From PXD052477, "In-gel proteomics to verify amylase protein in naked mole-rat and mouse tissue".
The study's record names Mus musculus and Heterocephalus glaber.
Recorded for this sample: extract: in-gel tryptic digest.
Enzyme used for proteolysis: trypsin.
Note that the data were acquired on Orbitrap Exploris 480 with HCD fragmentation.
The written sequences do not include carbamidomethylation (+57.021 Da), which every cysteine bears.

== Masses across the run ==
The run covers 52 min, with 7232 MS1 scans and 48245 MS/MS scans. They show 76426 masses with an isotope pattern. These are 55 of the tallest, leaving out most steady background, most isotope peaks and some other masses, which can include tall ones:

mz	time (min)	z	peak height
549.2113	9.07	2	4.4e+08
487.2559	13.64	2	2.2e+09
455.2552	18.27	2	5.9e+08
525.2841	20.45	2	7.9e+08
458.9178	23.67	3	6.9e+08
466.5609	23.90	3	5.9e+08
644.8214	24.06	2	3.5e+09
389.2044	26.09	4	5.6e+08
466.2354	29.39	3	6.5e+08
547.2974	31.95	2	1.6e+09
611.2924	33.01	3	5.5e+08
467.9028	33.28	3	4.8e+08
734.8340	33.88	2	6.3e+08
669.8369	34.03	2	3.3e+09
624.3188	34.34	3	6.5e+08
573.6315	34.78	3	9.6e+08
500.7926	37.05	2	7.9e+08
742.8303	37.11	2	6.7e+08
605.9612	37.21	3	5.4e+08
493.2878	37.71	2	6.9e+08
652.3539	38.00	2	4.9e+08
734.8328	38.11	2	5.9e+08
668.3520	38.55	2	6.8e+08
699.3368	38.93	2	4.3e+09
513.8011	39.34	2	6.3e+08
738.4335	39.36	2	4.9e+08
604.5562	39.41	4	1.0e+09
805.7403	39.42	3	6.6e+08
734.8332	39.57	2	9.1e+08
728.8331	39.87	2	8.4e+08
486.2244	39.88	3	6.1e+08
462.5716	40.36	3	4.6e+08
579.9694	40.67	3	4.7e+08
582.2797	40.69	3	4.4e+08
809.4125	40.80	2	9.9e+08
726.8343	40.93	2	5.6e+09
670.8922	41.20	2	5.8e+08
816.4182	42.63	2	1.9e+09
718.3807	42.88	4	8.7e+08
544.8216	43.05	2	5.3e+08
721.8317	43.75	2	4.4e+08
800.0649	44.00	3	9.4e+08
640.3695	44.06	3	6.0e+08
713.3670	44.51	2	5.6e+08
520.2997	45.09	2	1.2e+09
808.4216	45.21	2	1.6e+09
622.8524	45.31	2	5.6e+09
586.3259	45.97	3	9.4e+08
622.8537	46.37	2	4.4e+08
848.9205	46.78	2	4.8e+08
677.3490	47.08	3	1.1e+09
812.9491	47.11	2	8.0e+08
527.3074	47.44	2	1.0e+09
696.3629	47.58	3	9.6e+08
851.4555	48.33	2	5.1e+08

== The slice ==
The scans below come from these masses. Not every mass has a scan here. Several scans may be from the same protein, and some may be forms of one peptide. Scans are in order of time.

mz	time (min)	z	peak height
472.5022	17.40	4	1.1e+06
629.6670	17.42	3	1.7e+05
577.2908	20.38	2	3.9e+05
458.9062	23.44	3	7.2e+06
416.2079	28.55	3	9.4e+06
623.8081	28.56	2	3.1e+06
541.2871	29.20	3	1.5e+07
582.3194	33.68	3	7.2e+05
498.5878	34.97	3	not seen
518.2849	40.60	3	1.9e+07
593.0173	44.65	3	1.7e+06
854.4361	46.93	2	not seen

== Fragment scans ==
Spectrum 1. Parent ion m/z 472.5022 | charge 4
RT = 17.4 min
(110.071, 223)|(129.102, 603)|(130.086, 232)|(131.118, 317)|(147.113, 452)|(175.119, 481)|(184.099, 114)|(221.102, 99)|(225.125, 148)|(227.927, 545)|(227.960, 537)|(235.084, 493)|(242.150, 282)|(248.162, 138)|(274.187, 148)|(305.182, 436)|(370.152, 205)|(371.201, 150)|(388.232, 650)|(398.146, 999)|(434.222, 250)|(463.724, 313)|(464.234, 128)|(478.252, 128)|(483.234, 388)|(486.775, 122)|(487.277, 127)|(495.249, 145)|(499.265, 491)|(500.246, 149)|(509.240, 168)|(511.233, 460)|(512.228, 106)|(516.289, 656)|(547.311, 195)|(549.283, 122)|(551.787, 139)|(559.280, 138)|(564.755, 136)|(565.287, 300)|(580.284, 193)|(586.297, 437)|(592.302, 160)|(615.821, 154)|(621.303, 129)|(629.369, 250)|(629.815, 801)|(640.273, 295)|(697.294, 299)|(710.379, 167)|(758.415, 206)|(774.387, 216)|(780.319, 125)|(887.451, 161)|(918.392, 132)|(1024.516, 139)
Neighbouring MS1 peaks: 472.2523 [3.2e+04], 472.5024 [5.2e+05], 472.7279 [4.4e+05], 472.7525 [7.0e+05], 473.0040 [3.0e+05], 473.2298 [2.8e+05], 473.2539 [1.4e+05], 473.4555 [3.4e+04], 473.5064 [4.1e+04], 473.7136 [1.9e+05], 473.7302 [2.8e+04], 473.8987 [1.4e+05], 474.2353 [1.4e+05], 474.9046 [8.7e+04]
Proposed peptide: LQVKEHQHEEIQNVR - very high
Ions assigned: 175.119 = y(1); 274.187 = y(2); 388.232 = y(3); 516.289 = y(4); 629.369 = y(5); 758.415 = y(6); 887.451 = y(7); 1024.516 = y(8); 549.283 = y(13)+++; 242.150 = b(2); 565.287 = b(9)++; 629.815 = b(10)++; 371.201 = y(3)-NH3; 499.265 = y(4)-NH3; 225.125 = b(2)-NH3; 621.303 = b(10)-NH3++; 110.071 = imm H

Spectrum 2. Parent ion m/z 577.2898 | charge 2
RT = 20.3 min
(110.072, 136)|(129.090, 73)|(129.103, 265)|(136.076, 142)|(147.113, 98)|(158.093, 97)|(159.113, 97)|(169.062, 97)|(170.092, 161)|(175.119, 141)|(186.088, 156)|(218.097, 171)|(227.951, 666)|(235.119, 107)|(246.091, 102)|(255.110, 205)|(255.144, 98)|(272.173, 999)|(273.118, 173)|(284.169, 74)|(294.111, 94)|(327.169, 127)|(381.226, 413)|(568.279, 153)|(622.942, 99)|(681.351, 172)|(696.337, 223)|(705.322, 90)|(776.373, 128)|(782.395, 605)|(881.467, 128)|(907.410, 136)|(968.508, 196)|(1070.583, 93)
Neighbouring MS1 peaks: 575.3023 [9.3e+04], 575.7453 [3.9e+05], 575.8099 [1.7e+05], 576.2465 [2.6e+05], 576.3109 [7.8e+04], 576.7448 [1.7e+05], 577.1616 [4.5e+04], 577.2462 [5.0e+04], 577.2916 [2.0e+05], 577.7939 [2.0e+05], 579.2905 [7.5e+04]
Proposed peptide: ANSVTWNPHK - very high
Ions assigned: 147.113 = y(1); 284.169 = y(2); 381.226 = y(3); 681.351 = y(5); 782.395 = y(6); 881.467 = y(7); 968.508 = y(8); 186.088 = b(2); 273.118 = b(3); 129.103 = y(1)-H2O; 169.062 = b(2)-NH3; 255.110 = b(3)-H2O; 158.093 = a(2); 568.279 = parent-H2O++; 235.119 = int(PH); 110.072 = imm H

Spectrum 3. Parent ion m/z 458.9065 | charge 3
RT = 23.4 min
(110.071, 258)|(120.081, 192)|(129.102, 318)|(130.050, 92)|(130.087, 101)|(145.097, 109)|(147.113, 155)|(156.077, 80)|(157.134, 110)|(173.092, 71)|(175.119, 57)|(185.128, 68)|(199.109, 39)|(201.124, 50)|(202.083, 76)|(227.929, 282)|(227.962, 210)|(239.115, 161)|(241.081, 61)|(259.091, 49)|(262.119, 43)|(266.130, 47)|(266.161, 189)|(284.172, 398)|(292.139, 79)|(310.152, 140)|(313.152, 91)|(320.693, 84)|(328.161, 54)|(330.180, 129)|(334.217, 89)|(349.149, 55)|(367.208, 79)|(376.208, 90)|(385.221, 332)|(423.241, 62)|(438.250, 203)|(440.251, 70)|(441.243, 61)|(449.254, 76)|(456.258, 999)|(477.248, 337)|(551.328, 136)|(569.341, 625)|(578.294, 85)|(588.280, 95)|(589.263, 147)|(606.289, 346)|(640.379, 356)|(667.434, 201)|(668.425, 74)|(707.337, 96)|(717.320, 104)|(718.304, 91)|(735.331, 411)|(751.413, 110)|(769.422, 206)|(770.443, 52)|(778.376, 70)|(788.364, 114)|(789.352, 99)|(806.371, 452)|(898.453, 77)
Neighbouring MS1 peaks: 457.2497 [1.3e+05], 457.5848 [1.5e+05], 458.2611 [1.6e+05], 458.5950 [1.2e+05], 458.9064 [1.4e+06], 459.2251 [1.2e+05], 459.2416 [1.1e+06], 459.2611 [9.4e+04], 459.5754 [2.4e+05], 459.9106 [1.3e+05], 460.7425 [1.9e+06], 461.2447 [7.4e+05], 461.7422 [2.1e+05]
Proposed peptide: KSNFEEALATHK - very high
Ions assigned: 147.113 = y(1); 284.172 = y(2); 385.221 = y(3); 456.258 = y(4); 569.341 = y(5); 640.379 = y(6); 320.693 = y(6)++; 769.422 = y(7); 330.180 = b(3); 477.248 = b(4); 606.289 = b(5); 735.331 = b(6); 806.371 = b(7); 129.102 = y(1)-H2O; 130.087 = y(1)-NH3; 266.161 = y(2)-H2O; 367.208 = y(3)-H2O; 438.250 = y(4)-H2O; 551.328 = y(5)-H2O; 751.413 = y(7)-H2O; 376.208 = y(7)-H2O++; 199.109 = b(2)-NH3; 313.152 = b(3)-NH3; 588.280 = b(5)-H2O; 589.263 = b(5)-NH3; 717.320 = b(6)-H2O; 718.304 = b(6)-NH3; 788.364 = b(7)-H2O; 449.254 = a(4); 578.294 = a(5); 707.337 = a(6); 778.376 = a(7); 145.097 = int(AT-CO); 157.134 = int(AL-CO); 173.092 = int(AT); 185.128 = int(AL); 202.083 = int(SN); 239.115 = int(TH); 241.081 = int(EE-H2O); 259.091 = int(EE); 262.119 = int(NF); 292.139 = int(ATH-H2O); 310.152 = int(ATH); 349.149 = int(SNF); 110.071 = imm H; 120.081 = imm F

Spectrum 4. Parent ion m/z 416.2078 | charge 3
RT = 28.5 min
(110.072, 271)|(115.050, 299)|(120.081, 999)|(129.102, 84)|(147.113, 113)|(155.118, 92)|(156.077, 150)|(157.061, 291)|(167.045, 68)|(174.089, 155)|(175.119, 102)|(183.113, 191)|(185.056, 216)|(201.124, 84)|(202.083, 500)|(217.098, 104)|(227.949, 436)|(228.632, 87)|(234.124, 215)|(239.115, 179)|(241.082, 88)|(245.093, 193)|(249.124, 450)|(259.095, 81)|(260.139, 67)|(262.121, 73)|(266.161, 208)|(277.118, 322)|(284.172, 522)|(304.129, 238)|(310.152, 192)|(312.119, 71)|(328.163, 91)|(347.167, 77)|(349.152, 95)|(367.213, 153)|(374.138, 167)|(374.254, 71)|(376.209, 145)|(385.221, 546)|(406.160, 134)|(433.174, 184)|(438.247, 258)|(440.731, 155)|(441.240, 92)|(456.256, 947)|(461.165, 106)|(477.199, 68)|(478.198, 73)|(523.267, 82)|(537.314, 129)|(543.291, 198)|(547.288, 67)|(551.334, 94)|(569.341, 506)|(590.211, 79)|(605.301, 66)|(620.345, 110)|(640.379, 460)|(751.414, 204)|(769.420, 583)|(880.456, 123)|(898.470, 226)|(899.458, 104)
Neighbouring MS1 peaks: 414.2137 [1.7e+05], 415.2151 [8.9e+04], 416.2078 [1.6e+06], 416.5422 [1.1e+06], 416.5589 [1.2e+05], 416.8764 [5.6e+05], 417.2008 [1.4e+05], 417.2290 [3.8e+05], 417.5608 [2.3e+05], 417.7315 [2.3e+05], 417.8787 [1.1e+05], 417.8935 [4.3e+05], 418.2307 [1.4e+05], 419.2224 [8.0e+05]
Compared with scan 3, the neutral mass is about 128.10 Da lighter. Shared peaks include scan 3's y(1), y(2), y(3), y(4), y(5), y(6) and y(7). Moved by the same mass: scan 3's b(3) to 202.083 (b(2) here), b(4) to 349.152 (b(3) here), b(5) to 478.198 (b(4) here).
Proposed peptide: SNFEEALATHK - very high
Ions assigned: 147.113 = y(1); 284.172 = y(2); 385.221 = y(3); 456.256 = y(4); 228.632 = y(4)++; 569.341 = y(5); 640.379 = y(6); 769.420 = y(7); 898.470 = y(8); 523.267 = y(9)++; 202.083 = b(2); 349.152 = b(3); 478.198 = b(4); 129.102 = y(1)-H2O; 266.161 = y(2)-H2O; 367.213 = y(3)-H2O; 438.247 = y(4)-H2O; 551.334 = y(5)-H2O; 751.414 = y(7)-H2O; 376.209 = y(7)-H2O++; 880.456 = y(8)-H2O; 440.731 = y(8)-H2O++; 185.056 = b(2)-NH3; 461.165 = b(4)-NH3; 590.211 = b(5)-NH3; 174.089 = a(2); 234.124 = int(NF-CO); 239.115 = int(TH); 241.082 = int(EE-H2O); 249.124 = int(FE-CO); 259.095 = int(EE); 262.121 = int(NF); 277.118 = int(FE); 310.152 = int(ATH); 406.160 = int(FEE); 477.199 = int(FEEA); 110.072 = imm H; 120.081 = imm F

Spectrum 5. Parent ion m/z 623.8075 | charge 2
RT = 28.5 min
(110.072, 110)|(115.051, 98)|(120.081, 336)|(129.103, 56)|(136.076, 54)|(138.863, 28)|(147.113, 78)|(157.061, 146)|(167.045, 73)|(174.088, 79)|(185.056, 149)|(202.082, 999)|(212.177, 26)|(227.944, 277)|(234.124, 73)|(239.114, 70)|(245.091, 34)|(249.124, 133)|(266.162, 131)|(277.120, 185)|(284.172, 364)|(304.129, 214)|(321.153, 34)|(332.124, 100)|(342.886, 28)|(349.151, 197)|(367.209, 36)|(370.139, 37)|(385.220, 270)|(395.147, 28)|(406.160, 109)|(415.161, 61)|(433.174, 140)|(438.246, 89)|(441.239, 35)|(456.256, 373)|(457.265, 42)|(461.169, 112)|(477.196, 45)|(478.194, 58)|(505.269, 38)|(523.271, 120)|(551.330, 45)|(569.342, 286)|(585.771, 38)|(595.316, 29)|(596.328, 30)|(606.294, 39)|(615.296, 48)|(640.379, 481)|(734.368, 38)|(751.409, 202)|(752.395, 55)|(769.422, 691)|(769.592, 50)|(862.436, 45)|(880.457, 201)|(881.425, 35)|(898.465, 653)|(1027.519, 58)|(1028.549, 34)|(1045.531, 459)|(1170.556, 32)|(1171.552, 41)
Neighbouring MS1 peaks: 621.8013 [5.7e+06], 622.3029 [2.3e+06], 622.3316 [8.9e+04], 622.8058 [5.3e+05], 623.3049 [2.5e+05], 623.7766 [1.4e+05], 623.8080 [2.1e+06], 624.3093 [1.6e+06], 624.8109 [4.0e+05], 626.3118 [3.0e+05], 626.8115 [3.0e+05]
Same neutral mass as scan 4, in a different charge state and at about the same time. Shared peaks include that scan's y(2), y(3), y(4), y(5), y(6), y(7), y(8) and y(9)++.
Proposed peptide: SNFEEALATHK - very high
Ions assigned: 147.113 = y(1); 284.172 = y(2); 385.220 = y(3); 456.256 = y(4); 569.342 = y(5); 640.379 = y(6); 769.422 = y(7); 898.465 = y(8); 1045.531 = y(9); 523.271 = y(9)++; 202.082 = b(2); 349.151 = b(3); 478.194 = b(4); 129.103 = y(1)-H2O; 266.162 = y(2)-H2O; 367.209 = y(3)-H2O; 438.246 = y(4)-H2O; 551.330 = y(5)-H2O; 751.409 = y(7)-H2O; 752.395 = y(7)-NH3; 880.457 = y(8)-H2O; 1027.519 = y(9)-H2O; 185.056 = b(2)-NH3; 332.124 = b(3)-NH3; 461.169 = b(4)-NH3; 174.088 = a(2); 321.153 = a(3); 615.296 = parent-NH3++; 239.114 = int(TH); 249.124 = int(FE-CO); 277.120 = int(FE); 406.160 = int(FEE); 477.196 = int(FEEA); 110.072 = imm H; 120.081 = imm F

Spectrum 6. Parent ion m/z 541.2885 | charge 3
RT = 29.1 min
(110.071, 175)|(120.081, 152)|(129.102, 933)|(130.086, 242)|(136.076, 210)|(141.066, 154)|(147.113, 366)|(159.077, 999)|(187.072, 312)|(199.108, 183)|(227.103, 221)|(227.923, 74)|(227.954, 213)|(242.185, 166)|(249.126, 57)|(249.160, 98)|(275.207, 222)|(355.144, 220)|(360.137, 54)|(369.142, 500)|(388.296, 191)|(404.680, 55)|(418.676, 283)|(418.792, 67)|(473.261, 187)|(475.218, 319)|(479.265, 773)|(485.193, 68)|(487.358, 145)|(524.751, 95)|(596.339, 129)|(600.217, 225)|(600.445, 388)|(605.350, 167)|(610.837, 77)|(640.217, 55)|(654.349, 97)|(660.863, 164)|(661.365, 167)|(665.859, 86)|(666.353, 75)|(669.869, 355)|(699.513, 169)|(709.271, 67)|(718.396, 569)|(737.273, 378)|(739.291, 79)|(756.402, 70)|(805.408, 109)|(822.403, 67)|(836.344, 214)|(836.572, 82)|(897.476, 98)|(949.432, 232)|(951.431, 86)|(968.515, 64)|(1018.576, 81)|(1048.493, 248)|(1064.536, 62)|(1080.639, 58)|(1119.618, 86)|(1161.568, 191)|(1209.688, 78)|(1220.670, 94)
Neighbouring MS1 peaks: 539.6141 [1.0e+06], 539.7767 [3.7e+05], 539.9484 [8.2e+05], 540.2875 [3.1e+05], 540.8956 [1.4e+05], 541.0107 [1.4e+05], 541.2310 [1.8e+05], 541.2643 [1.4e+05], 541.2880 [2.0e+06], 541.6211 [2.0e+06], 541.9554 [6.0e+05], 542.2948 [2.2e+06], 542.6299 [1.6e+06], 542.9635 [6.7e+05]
Proposed peptide: DAPEEEDHVLVLKK - very high
Ions assigned: 147.113 = y(1); 275.207 = y(2); 388.296 = y(3); 487.358 = y(4); 600.445 = y(5); 699.513 = y(6); 836.572 = y(7); 418.792 = y(7)++; 1080.639 = y(9); 1209.688 = y(10); 605.350 = y(10)++; 669.869 = y(11)++; 718.396 = y(12)++; 479.265 = y(12)+++; 187.072 = b(2); 129.102 = y(1)-H2O; 130.086 = y(1)-NH3; 596.339 = y(10)-H2O++; 660.863 = y(11)-H2O++; 159.077 = a(2); 600.217 = int(PEEED); 737.273 = int(PEEEDH); 110.071 = imm H; 661.365 = y(11)-H2O++ iso1

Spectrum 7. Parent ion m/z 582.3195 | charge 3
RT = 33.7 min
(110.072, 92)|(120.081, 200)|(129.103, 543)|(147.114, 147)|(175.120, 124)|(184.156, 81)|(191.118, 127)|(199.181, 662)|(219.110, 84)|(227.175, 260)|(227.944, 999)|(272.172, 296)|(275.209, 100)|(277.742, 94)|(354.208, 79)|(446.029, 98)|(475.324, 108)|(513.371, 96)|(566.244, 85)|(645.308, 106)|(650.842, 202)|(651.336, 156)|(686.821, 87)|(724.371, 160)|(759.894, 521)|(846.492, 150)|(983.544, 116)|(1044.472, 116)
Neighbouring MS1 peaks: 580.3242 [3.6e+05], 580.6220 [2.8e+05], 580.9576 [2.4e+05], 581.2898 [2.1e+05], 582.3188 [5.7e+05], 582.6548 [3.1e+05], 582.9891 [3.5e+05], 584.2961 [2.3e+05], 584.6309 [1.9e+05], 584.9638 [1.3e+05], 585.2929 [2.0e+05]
Proposed peptide: LIAFTSEHSHFSLKK - very high
Ions assigned: 147.114 = y(1); 275.209 = y(2); 475.324 = y(4); 846.492 = y(7); 983.544 = y(8); 650.842 = y(11)++; 724.371 = y(12)++; 759.894 = y(13)++; 227.175 = b(2); 129.103 = y(1)-H2O; 199.181 = a(2); 110.072 = imm H; 120.081 = imm F

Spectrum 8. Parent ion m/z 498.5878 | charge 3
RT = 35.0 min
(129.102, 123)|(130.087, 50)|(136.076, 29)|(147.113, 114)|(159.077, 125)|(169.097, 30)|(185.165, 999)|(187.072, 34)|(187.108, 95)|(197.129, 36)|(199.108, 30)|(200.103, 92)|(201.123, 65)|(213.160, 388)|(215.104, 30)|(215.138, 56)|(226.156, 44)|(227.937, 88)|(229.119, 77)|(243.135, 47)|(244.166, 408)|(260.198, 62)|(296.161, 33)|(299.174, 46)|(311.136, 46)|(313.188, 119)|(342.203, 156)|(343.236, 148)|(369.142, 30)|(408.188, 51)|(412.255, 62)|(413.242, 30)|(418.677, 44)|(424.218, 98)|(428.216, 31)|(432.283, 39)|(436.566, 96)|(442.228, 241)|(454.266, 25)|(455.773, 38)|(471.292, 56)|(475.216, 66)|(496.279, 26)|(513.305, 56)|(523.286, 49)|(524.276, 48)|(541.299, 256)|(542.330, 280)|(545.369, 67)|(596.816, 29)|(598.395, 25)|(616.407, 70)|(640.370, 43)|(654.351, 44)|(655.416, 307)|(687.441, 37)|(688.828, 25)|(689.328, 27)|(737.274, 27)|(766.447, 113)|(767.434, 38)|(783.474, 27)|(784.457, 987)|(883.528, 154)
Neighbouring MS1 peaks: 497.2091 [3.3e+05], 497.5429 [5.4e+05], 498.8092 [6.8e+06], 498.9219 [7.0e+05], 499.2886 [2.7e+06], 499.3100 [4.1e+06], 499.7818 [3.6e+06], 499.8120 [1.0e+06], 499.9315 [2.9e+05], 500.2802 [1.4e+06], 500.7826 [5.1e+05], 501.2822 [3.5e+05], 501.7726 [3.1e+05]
Against scan 6, the neutral mass is about 128.10 Da lighter. Recurring here: that scan's b(2) and y(1). Shifted by that mass, divided by the ion's charge: scan 6's y(3) to 260.198 (y(2) here), y(10)++ to 541.299 (y(9)++ here), y(12)++ to 654.351 (y(11)++ here), y(12)+++ to 436.566 (y(11)+++ here).
Proposed peptide: DAPEEEDHVLVLK - moderate
Ions assigned: 147.113 = y(1); 260.198 = y(2); 412.255 = y(7)++; 541.299 = y(9)++; 654.351 = y(11)++; 436.566 = y(11)+++; 187.072 = b(2); 129.102 = y(1)-H2O; 130.087 = y(1)-NH3; 596.816 = y(10)-H2O++; 159.077 = a(2)

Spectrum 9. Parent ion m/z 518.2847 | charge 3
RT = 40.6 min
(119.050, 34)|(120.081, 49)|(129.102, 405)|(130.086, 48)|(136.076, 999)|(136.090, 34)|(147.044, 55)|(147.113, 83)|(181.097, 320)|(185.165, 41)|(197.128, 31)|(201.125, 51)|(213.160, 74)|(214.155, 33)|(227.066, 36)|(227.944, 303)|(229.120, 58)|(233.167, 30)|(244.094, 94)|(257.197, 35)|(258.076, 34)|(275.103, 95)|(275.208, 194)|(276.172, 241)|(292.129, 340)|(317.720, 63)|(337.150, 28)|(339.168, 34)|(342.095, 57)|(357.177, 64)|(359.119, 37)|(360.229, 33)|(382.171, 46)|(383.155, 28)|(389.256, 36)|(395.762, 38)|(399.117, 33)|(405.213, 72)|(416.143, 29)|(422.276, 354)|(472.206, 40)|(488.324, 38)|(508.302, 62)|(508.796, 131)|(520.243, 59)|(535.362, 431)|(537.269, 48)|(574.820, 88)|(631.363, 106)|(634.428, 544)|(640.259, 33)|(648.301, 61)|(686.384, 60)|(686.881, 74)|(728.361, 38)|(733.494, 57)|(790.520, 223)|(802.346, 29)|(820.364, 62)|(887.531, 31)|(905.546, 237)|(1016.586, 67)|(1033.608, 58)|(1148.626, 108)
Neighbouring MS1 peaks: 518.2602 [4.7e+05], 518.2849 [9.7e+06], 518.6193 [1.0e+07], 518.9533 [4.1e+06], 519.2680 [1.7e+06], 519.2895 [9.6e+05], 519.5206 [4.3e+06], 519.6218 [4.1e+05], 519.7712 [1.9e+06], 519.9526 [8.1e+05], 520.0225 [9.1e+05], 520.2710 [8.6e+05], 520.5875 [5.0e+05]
Proposed peptide: YQLDQDGVVLFKK - very high
Ions assigned: 147.113 = y(1); 275.208 = y(2); 422.276 = y(3); 535.362 = y(4); 634.428 = y(5); 317.720 = y(5)++; 733.494 = y(6); 790.520 = y(7); 395.762 = y(7)++; 905.546 = y(8); 1033.608 = y(9); 1148.626 = y(10); 574.820 = y(10)++; 631.363 = y(11)++; 292.129 = b(2); 405.213 = b(3); 520.243 = b(4); 648.301 = b(5); 129.102 = y(1)-H2O; 130.086 = y(1)-NH3; 257.197 = y(2)-H2O; 887.531 = y(8)-H2O; 1016.586 = y(9)-NH3; 508.302 = y(9)-H2O++; 508.796 = y(9)-NH3++; 686.384 = y(12)-H2O++; 686.881 = y(12)-NH3++; 275.103 = b(2)-NH3; 802.346 = b(7)-H2O; 185.165 = int(VL-CO); 201.125 = int(LD-CO); 213.160 = int(VL); 229.120 = int(LD); 244.094 = int(DQ); 276.172 = int(FK); 357.177 = int(QLD); 359.119 = int(DQD); 360.229 = int(VLF); 389.256 = int(LFK); 416.143 = int(DQDG); 472.206 = int(LDQD); 488.324 = int(VLFK); 120.081 = imm F; 136.076 = imm Y

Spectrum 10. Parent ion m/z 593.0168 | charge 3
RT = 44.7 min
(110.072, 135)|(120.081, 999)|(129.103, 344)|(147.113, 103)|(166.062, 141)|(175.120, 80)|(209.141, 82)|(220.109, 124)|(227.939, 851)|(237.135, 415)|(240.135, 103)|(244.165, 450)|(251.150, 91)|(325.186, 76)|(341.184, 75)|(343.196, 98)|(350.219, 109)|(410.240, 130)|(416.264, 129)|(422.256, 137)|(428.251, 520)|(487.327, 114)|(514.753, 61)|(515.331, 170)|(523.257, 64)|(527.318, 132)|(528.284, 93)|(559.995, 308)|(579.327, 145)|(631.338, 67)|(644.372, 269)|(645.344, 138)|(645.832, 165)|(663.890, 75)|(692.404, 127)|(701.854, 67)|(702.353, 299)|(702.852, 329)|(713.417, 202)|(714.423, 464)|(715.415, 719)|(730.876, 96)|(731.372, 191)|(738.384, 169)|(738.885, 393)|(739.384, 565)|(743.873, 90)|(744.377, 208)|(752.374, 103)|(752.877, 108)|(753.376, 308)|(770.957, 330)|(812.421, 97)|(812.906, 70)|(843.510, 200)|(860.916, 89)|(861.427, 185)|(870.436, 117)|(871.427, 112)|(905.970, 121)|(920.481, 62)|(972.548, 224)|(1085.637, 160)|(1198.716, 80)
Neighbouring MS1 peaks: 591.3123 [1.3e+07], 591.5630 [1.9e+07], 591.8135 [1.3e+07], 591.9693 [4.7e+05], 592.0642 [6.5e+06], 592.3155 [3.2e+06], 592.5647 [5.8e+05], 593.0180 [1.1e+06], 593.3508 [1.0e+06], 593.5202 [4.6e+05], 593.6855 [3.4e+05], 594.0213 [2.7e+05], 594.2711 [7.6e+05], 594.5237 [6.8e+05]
Proposed peptide: VHLTQLLEKAEVIAGR - very high
Ions assigned: 175.120 = y(1); 416.264 = y(4); 515.331 = y(5); 644.372 = y(6); 715.415 = y(7); 843.510 = y(8); 422.256 = y(8)++; 972.548 = y(9); 1085.637 = y(10); 1198.716 = y(11); 663.890 = y(12)++; 714.423 = y(13)++; 770.957 = y(14)++; 559.995 = y(15)+++; 237.135 = b(2); 350.219 = b(3); 579.327 = b(5); 692.404 = b(6); 209.141 = a(2); 325.186 = int(LTQ-H2O); 343.196 = int(LTQ); 428.251 = int(KAEV); 110.072 = imm H

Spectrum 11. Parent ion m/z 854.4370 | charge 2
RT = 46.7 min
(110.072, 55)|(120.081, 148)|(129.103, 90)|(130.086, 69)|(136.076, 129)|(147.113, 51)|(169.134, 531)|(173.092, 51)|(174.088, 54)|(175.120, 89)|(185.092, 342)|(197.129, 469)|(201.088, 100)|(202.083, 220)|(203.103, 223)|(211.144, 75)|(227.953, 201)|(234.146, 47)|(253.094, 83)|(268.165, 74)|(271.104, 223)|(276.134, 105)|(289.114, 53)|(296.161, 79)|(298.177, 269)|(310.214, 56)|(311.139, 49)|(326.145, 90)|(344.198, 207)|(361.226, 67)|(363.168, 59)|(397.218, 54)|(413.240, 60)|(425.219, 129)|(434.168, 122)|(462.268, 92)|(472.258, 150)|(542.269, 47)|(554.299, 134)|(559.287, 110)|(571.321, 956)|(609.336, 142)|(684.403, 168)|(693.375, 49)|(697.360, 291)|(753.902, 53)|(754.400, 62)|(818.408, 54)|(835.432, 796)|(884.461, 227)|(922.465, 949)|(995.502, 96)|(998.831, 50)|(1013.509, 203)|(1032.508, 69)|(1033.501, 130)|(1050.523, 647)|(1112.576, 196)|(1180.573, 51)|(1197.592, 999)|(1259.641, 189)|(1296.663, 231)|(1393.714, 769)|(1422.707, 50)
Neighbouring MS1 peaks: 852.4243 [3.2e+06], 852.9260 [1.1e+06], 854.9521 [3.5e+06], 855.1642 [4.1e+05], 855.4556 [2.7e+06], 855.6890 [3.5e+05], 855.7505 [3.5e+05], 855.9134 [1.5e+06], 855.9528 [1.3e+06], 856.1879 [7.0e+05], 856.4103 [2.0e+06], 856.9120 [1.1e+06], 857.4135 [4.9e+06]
Proposed peptide: none found

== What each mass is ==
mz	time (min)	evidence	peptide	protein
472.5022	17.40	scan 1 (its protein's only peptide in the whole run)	LQVKEHQHEEIQNVR	Atlastin-3 (G5B6G6) (rests on one peptide)
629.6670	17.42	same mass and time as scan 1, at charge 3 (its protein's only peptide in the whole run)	LQVKEHQHEEIQNVR	Atlastin-3 (G5B6G6) (rests on one peptide)
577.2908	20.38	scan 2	ANSVTWNPHK	Gad2 (or a close relative)
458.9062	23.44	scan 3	KSNFEEALATHK	P4HB
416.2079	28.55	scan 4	SNFEEALATHK	P4HB
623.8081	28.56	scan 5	SNFEEALATHK	P4HB
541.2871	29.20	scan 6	DAPEEEDHVLVLKK	P4HB
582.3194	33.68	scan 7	LIAFTSEHSHFSLKK	Gad2
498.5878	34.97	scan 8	DAPEEEDHVLVLK (uncertain)	P4HB, if the peptide is right
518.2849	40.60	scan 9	YQLDQDGVVLFKK	P4HB
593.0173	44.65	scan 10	VHLTQLLEKAEVIAGR	PHYHIPL
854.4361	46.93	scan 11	unassigned	-

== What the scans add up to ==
- Scans 2 and 7: 2 peptides of Glutamate decarboxylase 2 (Gad2, P48320, Mus musculus). These scans cover residues 273-287 and 387-396 of its 585 residues. 1 of the peptides could also come from a close relative.
- Scans 3, 4, 5, 6 and 9: 4 peptides of Protein disulfide-isomerase (P4HB, G5BJ77, Heterocephalus glaber). These scans cover residues 20-44 and 198-210 of its 509 residues. Scan 8 may belong here too.